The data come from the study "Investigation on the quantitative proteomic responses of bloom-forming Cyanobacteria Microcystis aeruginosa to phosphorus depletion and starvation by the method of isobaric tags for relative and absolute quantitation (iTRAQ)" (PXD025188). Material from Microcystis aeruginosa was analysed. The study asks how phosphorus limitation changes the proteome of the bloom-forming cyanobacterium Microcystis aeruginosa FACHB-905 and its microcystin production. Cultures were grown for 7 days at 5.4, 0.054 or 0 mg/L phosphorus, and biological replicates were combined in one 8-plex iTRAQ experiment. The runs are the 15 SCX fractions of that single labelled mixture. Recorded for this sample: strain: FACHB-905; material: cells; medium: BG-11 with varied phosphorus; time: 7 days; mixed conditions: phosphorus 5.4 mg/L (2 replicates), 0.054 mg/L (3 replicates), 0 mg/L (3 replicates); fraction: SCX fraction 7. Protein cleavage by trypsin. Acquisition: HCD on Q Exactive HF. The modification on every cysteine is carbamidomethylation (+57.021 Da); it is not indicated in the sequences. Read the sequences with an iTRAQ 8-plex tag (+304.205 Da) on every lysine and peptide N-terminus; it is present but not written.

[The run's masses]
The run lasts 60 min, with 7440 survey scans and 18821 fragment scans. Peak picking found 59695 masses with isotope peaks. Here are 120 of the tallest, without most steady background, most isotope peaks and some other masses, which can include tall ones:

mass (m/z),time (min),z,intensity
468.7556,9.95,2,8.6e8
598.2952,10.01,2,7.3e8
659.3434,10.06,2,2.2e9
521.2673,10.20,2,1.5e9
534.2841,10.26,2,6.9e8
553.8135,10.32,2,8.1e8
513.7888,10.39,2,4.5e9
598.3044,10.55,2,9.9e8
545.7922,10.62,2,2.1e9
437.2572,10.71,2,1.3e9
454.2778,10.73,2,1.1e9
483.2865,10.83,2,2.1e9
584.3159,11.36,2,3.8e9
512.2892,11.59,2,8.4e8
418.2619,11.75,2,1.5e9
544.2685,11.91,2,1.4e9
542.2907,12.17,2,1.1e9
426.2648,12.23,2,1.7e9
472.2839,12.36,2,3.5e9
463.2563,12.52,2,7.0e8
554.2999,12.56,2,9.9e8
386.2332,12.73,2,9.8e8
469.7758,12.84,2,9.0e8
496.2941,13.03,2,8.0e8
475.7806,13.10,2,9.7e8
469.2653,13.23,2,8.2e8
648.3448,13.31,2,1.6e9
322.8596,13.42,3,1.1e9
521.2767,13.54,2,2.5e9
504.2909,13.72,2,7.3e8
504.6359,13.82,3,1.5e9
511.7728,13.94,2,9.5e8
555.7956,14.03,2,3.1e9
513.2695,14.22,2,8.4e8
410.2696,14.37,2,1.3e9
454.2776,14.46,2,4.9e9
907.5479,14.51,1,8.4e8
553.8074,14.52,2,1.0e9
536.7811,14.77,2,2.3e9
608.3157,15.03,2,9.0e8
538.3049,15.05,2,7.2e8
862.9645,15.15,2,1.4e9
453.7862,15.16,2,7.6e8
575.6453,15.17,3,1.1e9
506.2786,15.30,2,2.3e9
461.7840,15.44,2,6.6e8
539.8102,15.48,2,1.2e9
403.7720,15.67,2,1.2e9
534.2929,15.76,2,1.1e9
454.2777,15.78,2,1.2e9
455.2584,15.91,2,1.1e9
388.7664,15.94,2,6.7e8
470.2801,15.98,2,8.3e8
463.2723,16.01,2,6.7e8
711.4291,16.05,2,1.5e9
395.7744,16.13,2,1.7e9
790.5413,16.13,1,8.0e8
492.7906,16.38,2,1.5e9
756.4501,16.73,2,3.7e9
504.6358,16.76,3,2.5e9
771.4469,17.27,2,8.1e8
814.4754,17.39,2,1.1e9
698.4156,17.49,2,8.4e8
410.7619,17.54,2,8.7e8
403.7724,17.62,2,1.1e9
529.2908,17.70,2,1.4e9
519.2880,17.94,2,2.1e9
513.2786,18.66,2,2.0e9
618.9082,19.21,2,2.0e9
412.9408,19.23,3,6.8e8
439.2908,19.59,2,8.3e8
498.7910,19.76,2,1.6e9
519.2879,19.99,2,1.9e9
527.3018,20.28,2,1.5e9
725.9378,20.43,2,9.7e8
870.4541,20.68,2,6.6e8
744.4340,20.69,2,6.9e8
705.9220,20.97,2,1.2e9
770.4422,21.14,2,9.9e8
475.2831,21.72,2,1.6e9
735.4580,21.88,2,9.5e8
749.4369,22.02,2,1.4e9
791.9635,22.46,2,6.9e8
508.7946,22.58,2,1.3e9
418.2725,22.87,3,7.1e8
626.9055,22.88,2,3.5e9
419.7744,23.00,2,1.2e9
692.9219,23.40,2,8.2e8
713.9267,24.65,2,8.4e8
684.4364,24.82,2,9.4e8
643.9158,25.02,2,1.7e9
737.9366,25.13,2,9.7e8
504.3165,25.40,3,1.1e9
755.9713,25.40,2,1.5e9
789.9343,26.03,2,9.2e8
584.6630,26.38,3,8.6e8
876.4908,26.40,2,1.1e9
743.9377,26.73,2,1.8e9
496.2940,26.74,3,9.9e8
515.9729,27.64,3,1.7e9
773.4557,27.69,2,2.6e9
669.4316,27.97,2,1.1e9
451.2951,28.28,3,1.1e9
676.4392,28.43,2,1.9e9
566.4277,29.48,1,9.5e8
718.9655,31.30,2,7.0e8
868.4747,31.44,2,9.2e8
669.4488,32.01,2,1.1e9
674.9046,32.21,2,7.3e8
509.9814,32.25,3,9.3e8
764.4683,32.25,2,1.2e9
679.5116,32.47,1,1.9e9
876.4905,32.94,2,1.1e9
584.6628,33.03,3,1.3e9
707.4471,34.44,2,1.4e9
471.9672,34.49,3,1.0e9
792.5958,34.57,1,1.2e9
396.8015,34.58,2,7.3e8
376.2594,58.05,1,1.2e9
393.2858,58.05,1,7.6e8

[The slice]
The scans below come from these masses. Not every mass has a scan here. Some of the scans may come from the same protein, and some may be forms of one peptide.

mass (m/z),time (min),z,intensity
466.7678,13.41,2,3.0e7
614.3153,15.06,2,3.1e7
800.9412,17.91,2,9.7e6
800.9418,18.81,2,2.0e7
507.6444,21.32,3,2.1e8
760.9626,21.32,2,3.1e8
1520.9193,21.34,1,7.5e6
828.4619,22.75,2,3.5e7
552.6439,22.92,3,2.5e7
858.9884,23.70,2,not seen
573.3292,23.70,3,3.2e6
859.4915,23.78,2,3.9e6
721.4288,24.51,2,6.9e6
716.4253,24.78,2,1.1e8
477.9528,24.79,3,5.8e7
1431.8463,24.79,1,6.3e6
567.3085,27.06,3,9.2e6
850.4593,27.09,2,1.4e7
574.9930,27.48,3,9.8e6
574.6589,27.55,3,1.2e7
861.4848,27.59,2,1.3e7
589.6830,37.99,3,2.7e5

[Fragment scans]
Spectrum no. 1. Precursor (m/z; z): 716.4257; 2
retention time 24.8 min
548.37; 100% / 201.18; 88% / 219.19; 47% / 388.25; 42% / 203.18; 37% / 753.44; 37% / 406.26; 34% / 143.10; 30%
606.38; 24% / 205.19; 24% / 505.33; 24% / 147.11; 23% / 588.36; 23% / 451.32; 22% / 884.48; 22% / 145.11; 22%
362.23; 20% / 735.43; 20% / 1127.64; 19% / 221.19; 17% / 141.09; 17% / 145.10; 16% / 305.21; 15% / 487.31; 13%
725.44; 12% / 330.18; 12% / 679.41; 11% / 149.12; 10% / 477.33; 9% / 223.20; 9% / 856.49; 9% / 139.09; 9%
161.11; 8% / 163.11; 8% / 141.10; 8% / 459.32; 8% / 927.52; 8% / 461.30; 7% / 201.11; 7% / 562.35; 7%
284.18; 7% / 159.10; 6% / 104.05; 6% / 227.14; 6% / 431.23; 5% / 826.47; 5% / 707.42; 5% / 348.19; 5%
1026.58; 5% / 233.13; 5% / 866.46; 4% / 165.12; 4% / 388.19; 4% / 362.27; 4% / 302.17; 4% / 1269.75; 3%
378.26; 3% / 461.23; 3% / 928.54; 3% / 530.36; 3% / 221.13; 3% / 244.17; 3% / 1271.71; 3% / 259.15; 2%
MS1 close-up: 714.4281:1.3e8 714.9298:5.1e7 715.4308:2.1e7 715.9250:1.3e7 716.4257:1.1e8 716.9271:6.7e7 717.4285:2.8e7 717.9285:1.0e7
Rank 1: TVTFMPK [99%]
Ion assignments: 548.37 (y(2)), 753.44 (b(4)), 406.26 (b(1)), 606.38 (b(3)), 505.33 (b(2)), 588.36 (b(3)-18), 451.32 (y(1)), 884.48 (b(5)), 735.43 (b(4)-18), 305.21 (tag ion), 487.31 (b(2)-18), 725.44 (a(4)), 679.41 (y(3)), 477.33 (a(2)), 856.49 (a(5)), 927.52 (y(5)), 104.05 (immonium M), 826.47 (y(4)), 707.42 (parent-18(2+)), 348.19 (VTF internal), 866.46 (b(5)-18), 378.26 (a(1)), 530.36 (y(2)-18)

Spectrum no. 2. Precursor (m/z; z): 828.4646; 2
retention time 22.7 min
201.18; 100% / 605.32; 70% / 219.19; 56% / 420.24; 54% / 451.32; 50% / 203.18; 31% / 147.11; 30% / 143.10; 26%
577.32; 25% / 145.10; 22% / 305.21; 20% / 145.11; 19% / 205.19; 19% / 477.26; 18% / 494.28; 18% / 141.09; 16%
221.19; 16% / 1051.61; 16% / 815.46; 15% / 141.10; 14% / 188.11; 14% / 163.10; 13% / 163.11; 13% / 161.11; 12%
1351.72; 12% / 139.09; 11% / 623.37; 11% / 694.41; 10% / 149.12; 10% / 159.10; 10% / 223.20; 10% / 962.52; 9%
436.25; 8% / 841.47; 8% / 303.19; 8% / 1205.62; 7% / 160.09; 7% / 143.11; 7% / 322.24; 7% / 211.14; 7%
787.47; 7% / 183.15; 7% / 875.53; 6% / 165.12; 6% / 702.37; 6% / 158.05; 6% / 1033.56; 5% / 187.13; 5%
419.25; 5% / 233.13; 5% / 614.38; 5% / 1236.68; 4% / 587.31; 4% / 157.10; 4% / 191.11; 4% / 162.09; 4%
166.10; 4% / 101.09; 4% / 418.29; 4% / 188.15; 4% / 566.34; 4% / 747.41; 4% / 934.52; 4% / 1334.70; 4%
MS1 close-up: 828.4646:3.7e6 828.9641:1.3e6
Rank 1: DGQPLFAGDK [99%]
Ion assignments: 605.32 (b(3)), 420.24 (b(1)), 451.32 (y(1)), 577.32 (a(3)), 305.21 (tag ion), 477.26 (b(2)), 1051.61 (y(7)), 815.46 (b(5)), 623.37 (y(3)), 694.41 (y(4)), 962.52 (b(6)), 841.47 (y(5)), 1205.62 (b(9)), 702.37 (b(4)), 1033.56 (b(7)), 1236.68 (y(9)), 587.31 (b(3)-18), 566.34 (y(2))

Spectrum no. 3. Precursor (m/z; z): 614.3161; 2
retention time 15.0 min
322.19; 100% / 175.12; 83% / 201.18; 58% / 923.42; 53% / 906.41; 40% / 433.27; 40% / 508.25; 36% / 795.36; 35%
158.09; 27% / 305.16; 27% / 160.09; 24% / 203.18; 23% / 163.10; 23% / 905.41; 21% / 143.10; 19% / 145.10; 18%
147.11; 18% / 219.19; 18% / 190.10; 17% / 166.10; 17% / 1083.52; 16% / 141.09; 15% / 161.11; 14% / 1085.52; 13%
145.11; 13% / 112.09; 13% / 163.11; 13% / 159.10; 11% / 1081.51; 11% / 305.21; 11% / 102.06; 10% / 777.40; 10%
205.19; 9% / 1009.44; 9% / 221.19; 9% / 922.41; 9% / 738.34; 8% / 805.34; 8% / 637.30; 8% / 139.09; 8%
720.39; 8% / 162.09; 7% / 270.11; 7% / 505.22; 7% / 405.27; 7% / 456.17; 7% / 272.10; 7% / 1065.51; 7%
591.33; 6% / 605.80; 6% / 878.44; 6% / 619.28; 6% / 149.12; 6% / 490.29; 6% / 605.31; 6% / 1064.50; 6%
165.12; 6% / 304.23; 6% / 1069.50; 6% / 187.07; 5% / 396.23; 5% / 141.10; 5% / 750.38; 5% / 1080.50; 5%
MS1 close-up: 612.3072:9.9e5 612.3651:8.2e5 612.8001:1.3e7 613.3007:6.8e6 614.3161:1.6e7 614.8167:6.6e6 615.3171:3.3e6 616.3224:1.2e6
Rank 1: QGTEGEFR [99%]
Ion assignments: 322.19 (y(2)), 175.12 (y(1)), 433.27 (b(1)), 508.25 (y(4)), 795.36 (y(7)), 158.09 (y(1)-17), 305.16 (y(2)-17), 112.09 (immonium R-17), 102.06 (immonium E), 777.40 (b(5)), 738.34 (y(6)), 637.30 (y(5)), 720.39 (b(4)), 405.27 (a(1)), 591.33 (b(3)), 605.80 (parent-17(2+)), 619.28 (y(5)-18), 490.29 (b(2)), 605.31 (parent-18(2+))

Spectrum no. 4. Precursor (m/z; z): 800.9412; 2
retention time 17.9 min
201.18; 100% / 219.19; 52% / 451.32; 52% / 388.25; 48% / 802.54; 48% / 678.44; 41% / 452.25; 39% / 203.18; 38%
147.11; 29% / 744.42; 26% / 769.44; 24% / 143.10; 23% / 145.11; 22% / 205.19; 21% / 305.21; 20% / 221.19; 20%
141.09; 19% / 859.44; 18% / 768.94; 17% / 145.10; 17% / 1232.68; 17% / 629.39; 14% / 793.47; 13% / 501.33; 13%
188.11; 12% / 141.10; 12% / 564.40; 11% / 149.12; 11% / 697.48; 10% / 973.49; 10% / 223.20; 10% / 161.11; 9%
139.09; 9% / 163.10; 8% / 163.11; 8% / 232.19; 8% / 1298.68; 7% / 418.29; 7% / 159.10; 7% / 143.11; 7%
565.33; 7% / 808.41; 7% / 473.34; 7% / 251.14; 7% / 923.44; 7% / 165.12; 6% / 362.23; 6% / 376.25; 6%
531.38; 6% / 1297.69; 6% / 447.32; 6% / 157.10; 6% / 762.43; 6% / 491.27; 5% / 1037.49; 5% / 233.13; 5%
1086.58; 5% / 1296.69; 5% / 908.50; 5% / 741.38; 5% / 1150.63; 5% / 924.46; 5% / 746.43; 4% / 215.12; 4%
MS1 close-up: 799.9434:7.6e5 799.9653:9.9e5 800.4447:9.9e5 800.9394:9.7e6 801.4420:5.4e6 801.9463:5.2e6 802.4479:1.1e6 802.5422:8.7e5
Rank 1: M(ox)IQDN(deam)NIK [99%]
Ion assignments: 451.32 (y(1)), 678.44 (y(3)), 452.25 (b(1)), 744.42 (b(4)-64), 769.44 (parent-64(2+) 13C), 305.21 (tag ion), 859.44 (b(5)-64), 768.94 (parent-64(2+)), 629.39 (b(3)-64), 793.47 (y(4)), 501.33 (b(2)-64), 564.40 (y(2)), 973.49 (b(6)-64), 565.33 (b(2)), 808.41 (b(4)), 923.44 (b(5)), 1037.49 (b(6)), 908.50 (y(5))

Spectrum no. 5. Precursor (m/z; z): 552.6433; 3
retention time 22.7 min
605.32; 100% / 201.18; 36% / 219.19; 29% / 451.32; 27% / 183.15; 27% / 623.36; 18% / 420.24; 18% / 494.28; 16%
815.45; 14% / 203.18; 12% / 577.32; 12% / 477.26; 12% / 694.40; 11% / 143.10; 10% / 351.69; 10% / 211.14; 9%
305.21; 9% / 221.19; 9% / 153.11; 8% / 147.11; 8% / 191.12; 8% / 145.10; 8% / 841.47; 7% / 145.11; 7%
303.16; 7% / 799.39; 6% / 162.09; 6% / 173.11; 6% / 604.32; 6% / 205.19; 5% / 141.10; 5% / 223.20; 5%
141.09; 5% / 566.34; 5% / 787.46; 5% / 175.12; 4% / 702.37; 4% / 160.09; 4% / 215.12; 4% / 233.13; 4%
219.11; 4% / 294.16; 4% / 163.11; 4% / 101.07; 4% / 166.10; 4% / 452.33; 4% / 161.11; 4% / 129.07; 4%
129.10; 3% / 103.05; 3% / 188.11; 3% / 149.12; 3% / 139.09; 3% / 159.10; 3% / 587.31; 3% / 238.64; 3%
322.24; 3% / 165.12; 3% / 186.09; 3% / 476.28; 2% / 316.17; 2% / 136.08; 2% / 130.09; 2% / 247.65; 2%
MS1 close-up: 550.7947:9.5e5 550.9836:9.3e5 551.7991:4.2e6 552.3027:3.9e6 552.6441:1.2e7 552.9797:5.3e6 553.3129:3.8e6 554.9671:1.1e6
Same neutral mass as scan 2, in a different charge state and at about the same time. Shared peaks include scan 2's b(3), b(4), b(5), y(1), y(2), y(3), y(4) and y(5).
Rank 1: DGQPLFAGDK [99%]
Ion assignments: 605.32 (b(3)), 451.32 (y(1)), 623.36 (y(3)), 420.24 (b(1)), 815.45 (b(5)), 577.32 (a(3)), 477.26 (b(2)), 694.40 (y(4)), 305.21 (tag ion), 841.47 (y(5)), 566.34 (y(2)), 787.46 (a(5)), 702.37 (b(4)), 101.07 (immonium Q), 587.31 (b(3)-18)

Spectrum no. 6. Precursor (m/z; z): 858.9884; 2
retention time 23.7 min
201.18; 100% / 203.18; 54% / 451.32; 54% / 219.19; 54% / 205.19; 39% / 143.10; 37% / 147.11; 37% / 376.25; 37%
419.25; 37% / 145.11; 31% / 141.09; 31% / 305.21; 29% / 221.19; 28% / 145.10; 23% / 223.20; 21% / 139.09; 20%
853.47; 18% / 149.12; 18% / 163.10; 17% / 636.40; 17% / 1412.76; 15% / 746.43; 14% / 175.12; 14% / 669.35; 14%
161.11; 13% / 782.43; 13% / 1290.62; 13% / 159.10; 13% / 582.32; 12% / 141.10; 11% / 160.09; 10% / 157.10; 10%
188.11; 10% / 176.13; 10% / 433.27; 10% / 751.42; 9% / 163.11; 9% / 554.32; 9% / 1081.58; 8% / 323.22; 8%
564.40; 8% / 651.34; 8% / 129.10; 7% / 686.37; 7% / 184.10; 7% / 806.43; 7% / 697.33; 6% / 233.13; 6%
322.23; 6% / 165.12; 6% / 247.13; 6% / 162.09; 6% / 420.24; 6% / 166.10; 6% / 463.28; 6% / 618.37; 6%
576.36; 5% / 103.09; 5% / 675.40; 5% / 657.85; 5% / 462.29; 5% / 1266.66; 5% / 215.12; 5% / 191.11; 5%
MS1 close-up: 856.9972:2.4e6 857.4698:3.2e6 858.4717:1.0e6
Rank 1: NYSLAIDGQK [99%]
Ion assignments: 451.32 (y(1)), 419.25 (b(1)), 305.21 (tag ion), 853.47 (b(5)), 636.40 (y(3)), 669.35 (b(3)), 782.43 (b(4)), 582.32 (b(2)), 751.42 (y(4)), 554.32 (a(2)), 1081.58 (b(7)), 651.34 (b(3)-18), 1266.66 (b(9))

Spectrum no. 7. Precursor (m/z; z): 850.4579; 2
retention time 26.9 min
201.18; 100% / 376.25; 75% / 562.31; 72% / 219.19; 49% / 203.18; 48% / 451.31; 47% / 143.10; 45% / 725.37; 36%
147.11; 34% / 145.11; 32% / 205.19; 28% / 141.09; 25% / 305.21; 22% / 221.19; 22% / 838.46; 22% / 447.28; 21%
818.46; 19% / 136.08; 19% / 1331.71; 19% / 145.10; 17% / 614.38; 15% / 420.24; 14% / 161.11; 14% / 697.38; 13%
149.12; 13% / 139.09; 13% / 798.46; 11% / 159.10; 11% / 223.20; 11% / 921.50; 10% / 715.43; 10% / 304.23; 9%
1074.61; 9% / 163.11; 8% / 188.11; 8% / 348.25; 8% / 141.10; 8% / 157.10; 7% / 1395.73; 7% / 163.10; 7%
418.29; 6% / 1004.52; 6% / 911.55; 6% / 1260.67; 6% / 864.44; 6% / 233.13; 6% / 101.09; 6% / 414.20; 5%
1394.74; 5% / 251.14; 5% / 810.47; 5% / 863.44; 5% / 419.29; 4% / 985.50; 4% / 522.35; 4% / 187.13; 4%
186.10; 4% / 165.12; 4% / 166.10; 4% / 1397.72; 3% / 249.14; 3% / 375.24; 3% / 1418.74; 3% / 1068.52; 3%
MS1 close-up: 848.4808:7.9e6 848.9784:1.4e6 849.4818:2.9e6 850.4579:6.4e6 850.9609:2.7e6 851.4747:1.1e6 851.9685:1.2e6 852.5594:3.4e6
Rank 1: AADYLM(ox)TYK [99%]
Ion assignments: 376.25 (b(1)), 562.31 (b(3)), 451.31 (y(1)), 725.37 (b(4)), 305.21 (tag ion), 838.46 (b(5)), 447.28 (b(2)), 818.46 (parent-64(2+)), 136.08 (immonium Y), 614.38 (y(2)), 697.38 (a(4)), 798.46 (y(4)-64), 921.50 (b(6)-64), 715.43 (y(3)), 1074.61 (y(6)-64), 348.25 (a(1)), 1260.67 (y(8)-64), 810.47 (a(5)), 419.29 (a(2)), 985.50 (b(6)), 1068.52 (b(7)-18)

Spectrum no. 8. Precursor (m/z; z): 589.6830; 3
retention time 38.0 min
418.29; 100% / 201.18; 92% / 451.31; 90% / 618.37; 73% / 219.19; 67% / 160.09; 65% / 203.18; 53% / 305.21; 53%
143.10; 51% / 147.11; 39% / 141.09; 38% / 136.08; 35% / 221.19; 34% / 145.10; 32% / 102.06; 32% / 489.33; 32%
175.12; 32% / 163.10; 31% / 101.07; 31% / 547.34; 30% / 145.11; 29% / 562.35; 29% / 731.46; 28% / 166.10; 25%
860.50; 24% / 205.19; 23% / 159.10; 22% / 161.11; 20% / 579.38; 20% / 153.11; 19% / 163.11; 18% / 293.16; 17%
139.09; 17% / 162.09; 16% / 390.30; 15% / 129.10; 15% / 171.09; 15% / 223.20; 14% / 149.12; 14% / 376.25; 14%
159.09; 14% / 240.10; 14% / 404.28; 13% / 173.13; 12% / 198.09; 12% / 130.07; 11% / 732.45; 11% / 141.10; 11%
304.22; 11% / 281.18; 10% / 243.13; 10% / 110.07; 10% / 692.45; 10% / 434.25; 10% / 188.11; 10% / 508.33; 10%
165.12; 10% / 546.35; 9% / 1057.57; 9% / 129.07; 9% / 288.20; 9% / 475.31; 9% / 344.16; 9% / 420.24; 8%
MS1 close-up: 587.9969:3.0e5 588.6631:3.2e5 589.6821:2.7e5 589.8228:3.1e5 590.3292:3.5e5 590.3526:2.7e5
Rank 1: IAELEQSLQK [95%]
Ion assignments: 418.29 (b(1)), 451.31 (y(1)), 618.37 (b(3)), 305.21 (tag ion), 102.06 (immonium E), 489.33 (b(2)), 101.07 (immonium Q), 562.35 (y(2)-17), 731.46 (b(4)), 860.50 (b(5)), 579.38 (y(2)), 390.30 (a(1)), 692.45 (y(3)), 1057.57 (b(7)-18)

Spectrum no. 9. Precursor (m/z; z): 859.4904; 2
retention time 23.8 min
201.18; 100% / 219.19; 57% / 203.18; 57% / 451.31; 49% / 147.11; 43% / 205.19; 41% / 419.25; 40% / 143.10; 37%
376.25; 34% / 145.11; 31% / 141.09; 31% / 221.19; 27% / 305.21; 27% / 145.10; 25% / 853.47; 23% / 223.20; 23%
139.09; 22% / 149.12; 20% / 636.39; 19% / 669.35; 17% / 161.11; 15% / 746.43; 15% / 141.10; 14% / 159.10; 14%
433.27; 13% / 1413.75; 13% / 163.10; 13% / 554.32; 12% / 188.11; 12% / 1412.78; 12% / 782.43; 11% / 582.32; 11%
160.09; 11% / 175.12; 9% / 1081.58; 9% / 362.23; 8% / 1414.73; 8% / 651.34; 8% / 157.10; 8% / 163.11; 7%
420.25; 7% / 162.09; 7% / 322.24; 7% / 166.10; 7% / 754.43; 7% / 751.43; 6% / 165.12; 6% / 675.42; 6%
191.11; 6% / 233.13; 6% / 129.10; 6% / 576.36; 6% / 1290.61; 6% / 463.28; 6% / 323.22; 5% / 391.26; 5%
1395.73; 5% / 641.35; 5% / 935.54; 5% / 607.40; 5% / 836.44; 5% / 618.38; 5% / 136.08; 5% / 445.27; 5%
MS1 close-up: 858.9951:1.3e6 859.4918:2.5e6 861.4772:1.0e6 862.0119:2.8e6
Rank 1: NYSLAIDGQK with an M+1 precursor [99%]
Ion assignments: 451.31 (y(1)), 419.25 (b(1)), 305.21 (tag ion), 853.47 (b(5)), 636.39 (y(3)), 669.35 (b(3)), 554.32 (a(2)), 782.43 (b(4)), 582.32 (b(2)), 1081.58 (b(7)), 651.34 (b(3)-18), 751.43 (y(4)), 391.26 (a(1)), 641.35 (a(3)), 935.54 (y(6)), 836.44 (b(5)-17), 618.38 (y(3)-18), 136.08 (immonium Y)

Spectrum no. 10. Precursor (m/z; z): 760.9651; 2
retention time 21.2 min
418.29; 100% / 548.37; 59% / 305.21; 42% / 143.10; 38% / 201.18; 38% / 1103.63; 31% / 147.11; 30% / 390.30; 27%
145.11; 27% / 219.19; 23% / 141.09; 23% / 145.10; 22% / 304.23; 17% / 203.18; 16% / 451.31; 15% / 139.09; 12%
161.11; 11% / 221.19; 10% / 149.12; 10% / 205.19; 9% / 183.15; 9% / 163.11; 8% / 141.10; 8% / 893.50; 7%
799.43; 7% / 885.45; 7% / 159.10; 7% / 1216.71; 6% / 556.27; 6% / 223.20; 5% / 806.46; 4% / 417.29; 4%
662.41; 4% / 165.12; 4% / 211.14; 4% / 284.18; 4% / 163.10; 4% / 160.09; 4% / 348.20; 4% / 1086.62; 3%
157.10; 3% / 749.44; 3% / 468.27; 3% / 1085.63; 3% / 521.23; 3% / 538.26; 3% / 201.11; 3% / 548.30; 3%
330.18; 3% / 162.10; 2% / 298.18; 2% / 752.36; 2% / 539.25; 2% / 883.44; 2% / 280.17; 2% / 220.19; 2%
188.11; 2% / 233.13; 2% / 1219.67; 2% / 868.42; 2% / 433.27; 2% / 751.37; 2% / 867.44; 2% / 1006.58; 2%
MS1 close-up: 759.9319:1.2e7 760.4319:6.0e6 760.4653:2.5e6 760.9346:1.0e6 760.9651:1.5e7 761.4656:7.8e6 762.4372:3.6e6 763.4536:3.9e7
Rank 1: IPLSGSNPK [99%]
Ion assignments: 418.29 (b(1)), 548.37 (y(2)), 305.21 (tag ion), 1103.63 (y(8)), 390.30 (a(1)), 451.31 (y(1)), 893.50 (y(6)), 556.27 (PLSGSN internal), 806.46 (y(5)), 662.41 (y(3)), 1086.62 (y(8)-17), 749.44 (y(4)), 1085.63 (y(8)-18), 1006.58 (y(7))

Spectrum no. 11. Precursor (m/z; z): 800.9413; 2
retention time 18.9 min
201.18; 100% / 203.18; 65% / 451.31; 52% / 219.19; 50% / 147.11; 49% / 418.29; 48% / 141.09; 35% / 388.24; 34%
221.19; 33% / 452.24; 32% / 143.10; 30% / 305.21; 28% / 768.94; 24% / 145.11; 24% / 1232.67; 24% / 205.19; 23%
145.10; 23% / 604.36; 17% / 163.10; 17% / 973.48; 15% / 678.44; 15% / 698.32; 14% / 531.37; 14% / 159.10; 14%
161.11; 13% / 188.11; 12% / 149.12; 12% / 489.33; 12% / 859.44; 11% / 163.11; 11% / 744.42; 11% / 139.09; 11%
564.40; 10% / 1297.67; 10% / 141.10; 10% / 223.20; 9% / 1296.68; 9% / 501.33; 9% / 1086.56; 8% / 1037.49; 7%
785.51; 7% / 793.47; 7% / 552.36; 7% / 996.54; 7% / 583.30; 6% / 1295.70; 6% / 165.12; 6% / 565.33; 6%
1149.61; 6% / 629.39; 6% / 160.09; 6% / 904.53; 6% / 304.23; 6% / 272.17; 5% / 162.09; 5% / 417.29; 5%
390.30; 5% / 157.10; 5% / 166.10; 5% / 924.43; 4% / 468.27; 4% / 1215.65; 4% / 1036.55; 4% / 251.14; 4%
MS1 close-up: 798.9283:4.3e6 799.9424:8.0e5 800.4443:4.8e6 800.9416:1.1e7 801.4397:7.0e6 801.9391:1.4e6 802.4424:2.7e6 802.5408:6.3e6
The same precursor as scan 4. Recurring here: that scan's b(1), b(2), b(6), y(1), y(2), y(3) and y(4).
Rank 1: M(ox)IQDN(deam)NIK [85%]
Ion assignments: 451.31 (y(1)), 452.24 (b(1)), 305.21 (tag ion), 768.94 (parent-64(2+)), 973.48 (b(6)-64), 678.44 (y(3)), 859.44 (b(5)-64), 744.42 (b(4)-64), 564.40 (y(2)), 501.33 (b(2)-64), 1086.56 (b(7)-64), 1037.49 (b(6)), 793.47 (y(4)), 565.33 (b(2)), 629.39 (b(3)-64), 1036.55 (y(6))

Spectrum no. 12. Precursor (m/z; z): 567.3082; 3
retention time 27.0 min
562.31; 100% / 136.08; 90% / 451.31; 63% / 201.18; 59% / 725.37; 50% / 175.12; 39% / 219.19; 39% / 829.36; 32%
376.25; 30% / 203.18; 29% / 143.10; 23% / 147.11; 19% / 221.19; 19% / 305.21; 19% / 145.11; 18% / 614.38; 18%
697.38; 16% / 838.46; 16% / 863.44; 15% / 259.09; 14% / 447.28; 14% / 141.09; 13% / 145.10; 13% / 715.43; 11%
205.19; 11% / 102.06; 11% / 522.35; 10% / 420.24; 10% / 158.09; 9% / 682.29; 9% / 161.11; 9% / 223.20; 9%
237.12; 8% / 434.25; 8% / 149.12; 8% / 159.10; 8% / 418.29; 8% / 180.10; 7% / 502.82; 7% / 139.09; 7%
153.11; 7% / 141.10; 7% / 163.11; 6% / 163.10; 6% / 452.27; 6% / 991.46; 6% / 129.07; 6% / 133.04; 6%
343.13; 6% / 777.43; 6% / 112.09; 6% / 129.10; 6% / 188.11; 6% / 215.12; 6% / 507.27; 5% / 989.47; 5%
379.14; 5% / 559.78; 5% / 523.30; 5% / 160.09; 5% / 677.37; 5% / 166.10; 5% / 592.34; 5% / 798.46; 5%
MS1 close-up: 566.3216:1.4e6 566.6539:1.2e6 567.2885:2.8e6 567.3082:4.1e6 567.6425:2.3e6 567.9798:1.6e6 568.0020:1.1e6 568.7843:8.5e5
The same neutral mass as scan 7, in a different charge state and at about the same time. The peaks in common include that scan's b(1), b(2), b(3), b(4), b(5), y(1), y(2) and y(3).
Rank 1: AADYLM(ox)TYK [99%]
Ion assignments: 562.31 (b(3)), 136.08 (immonium Y), 451.31 (y(1)), 725.37 (b(4)), 376.25 (b(1)), 305.21 (tag ion), 614.38 (y(2)), 697.38 (a(4)), 838.46 (b(5)), 447.28 (b(2)), 715.43 (y(3)), 798.46 (y(4)-64)

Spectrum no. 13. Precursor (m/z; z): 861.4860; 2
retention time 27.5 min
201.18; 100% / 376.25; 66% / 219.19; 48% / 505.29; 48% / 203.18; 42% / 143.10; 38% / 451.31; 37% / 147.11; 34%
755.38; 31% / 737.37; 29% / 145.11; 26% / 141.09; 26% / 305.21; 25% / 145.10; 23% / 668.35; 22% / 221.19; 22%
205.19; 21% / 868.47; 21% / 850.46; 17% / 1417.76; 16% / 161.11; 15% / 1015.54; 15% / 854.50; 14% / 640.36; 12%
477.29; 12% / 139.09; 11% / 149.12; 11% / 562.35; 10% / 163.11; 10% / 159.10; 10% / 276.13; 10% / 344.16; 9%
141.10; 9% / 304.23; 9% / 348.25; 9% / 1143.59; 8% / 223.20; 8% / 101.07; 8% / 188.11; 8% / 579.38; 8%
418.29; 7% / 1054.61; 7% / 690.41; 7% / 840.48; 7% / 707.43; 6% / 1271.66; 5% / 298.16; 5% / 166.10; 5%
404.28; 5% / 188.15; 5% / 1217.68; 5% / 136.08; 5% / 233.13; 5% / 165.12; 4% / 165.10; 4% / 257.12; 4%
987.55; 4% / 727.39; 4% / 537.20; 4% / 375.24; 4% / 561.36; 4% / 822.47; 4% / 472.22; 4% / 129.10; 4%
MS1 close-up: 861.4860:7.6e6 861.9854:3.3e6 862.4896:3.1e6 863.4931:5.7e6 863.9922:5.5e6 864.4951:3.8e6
Rank 1: AEYSIFQQK [99%]
Ion assignments: 376.25 (b(1)), 505.29 (b(2)), 451.31 (y(1)), 755.38 (b(4)), 737.37 (b(4)-18), 305.21 (tag ion), 668.35 (b(3)), 868.47 (b(5)), 850.46 (b(5)-18), 1015.54 (b(6)), 854.50 (y(4)), 640.36 (a(3)), 477.29 (a(2)), 562.35 (y(2)-17), 348.25 (a(1)), 1143.59 (b(7)), 101.07 (immonium Q), 579.38 (y(2)), 1054.61 (y(6)), 690.41 (y(3)-17), 840.48 (a(5)), 707.43 (y(3)), 1271.66 (b(8)), 1217.68 (y(7)), 136.08 (immonium Y), 727.39 (a(4)), 561.36 (y(2)-18)

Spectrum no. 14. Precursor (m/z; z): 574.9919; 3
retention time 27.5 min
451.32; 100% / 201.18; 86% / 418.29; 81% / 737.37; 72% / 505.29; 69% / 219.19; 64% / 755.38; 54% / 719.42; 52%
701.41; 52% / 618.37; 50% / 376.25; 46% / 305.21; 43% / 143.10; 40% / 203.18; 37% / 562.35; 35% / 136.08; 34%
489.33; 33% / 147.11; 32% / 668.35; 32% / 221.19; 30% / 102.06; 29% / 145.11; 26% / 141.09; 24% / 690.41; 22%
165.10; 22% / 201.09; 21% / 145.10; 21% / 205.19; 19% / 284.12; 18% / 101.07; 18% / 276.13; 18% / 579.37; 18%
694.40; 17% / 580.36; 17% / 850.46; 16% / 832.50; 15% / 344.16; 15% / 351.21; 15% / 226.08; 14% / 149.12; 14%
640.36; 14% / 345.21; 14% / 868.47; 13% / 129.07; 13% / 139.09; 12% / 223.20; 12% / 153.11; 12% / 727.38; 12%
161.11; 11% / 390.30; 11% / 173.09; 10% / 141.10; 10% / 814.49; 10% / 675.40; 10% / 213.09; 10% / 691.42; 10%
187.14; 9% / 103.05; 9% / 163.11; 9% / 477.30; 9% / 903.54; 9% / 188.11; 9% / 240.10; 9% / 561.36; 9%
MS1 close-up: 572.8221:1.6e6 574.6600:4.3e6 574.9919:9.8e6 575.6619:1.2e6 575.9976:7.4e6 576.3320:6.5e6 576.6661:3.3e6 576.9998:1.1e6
Rank 1: AEYSIFQQK with an M+1 precursor [98%]
Ion assignments: 451.32 (y(1)), 737.37 (b(4)-18), 505.29 (b(2)), 755.38 (b(4)), 376.25 (b(1)), 305.21 (tag ion), 562.35 (y(2)-17), 136.08 (immonium Y), 668.35 (b(3)), 102.06 (immonium E), 690.41 (y(3)-17), 101.07 (immonium Q), 579.37 (y(2)), 850.46 (b(5)-18), 640.36 (a(3)), 868.47 (b(5)), 727.38 (a(4)), 477.30 (a(2)), 561.36 (y(2)-18)

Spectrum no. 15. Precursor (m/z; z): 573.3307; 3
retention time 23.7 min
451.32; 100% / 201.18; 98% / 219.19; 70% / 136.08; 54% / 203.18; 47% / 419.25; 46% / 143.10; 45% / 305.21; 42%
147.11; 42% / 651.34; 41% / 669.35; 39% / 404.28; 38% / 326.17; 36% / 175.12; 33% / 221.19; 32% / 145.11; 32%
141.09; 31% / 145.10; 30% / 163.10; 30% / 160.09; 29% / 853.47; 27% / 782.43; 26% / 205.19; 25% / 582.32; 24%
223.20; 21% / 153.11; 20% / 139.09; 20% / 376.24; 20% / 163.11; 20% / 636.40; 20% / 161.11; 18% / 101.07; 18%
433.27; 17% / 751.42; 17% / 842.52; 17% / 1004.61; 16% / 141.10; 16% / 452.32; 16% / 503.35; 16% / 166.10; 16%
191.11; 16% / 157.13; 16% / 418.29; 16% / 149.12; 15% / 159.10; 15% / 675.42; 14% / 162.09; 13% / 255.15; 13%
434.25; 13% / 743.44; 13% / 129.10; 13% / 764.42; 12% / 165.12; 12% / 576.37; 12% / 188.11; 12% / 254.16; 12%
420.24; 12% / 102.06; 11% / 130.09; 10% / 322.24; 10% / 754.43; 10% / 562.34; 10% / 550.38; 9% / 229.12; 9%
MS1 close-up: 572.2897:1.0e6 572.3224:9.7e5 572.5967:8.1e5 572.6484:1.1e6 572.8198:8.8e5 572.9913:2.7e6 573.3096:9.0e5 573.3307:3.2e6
Rank 1: NYSLAIDGQK with an M+1 precursor [99%]
Ion assignments: 451.32 (y(1)), 136.08 (immonium Y), 419.25 (b(1)), 305.21 (tag ion), 651.34 (b(3)-18), 669.35 (b(3)), 853.47 (b(5)), 782.43 (b(4)), 582.32 (b(2)), 636.40 (y(3)), 101.07 (immonium Q), 751.42 (y(4)), 764.42 (b(4)-18), 754.43 (a(4))

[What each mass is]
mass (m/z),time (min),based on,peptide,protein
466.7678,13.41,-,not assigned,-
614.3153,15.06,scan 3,QGTEGEFR,secD
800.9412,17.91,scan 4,M(ox)IQDN(deam)NIK,glnA
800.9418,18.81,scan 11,M(ox)IQDN(deam)NIK,glnA
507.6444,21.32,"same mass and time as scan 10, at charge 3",IPLSGSNPK,glnA
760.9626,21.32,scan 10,IPLSGSNPK,glnA
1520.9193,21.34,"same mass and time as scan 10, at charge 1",IPLSGSNPK,glnA
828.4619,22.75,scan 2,DGQPLFAGDK,glnA
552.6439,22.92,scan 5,DGQPLFAGDK,glnA
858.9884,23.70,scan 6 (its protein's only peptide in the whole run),NYSLAIDGQK,D-xylulose kinase (B0JJ88) (rests on one peptide)
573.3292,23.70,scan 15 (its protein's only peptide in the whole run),NYSLAIDGQK with an M+1 precursor,D-xylulose kinase (B0JJ88) (rests on one peptide)
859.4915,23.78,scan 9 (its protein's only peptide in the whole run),NYSLAIDGQK with an M+1 precursor,D-xylulose kinase (B0JJ88) (rests on one peptide)
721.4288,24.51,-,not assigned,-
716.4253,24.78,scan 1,TVTFMPK,glnA
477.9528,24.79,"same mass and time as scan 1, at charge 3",TVTFMPK,glnA
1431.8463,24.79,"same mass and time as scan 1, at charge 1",TVTFMPK,glnA
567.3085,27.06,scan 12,AADYLM(ox)TYK,glnA
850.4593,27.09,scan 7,AADYLM(ox)TYK,glnA
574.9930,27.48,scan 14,AEYSIFQQK with an M+1 precursor,secD
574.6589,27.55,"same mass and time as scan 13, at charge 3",AEYSIFQQK,secD
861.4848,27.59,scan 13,AEYSIFQQK,secD
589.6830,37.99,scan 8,IAELEQSLQK,secD

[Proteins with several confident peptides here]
- Scans 1, 2, 4, 5, 7, 10, 11 and 12: 5 peptides of Glutamine synthetase (glnA, B0JXC2). These scans cover residues 11-18, 234-242, 255-261, 280-289 and 348-356 of its 473 residues.
- Scans 3, 8, 13 and 14: 3 peptides of Protein translocase subunit SecD (secD, B0JP74). These scans cover residues 117-133 and 152-161 of its 468 residues.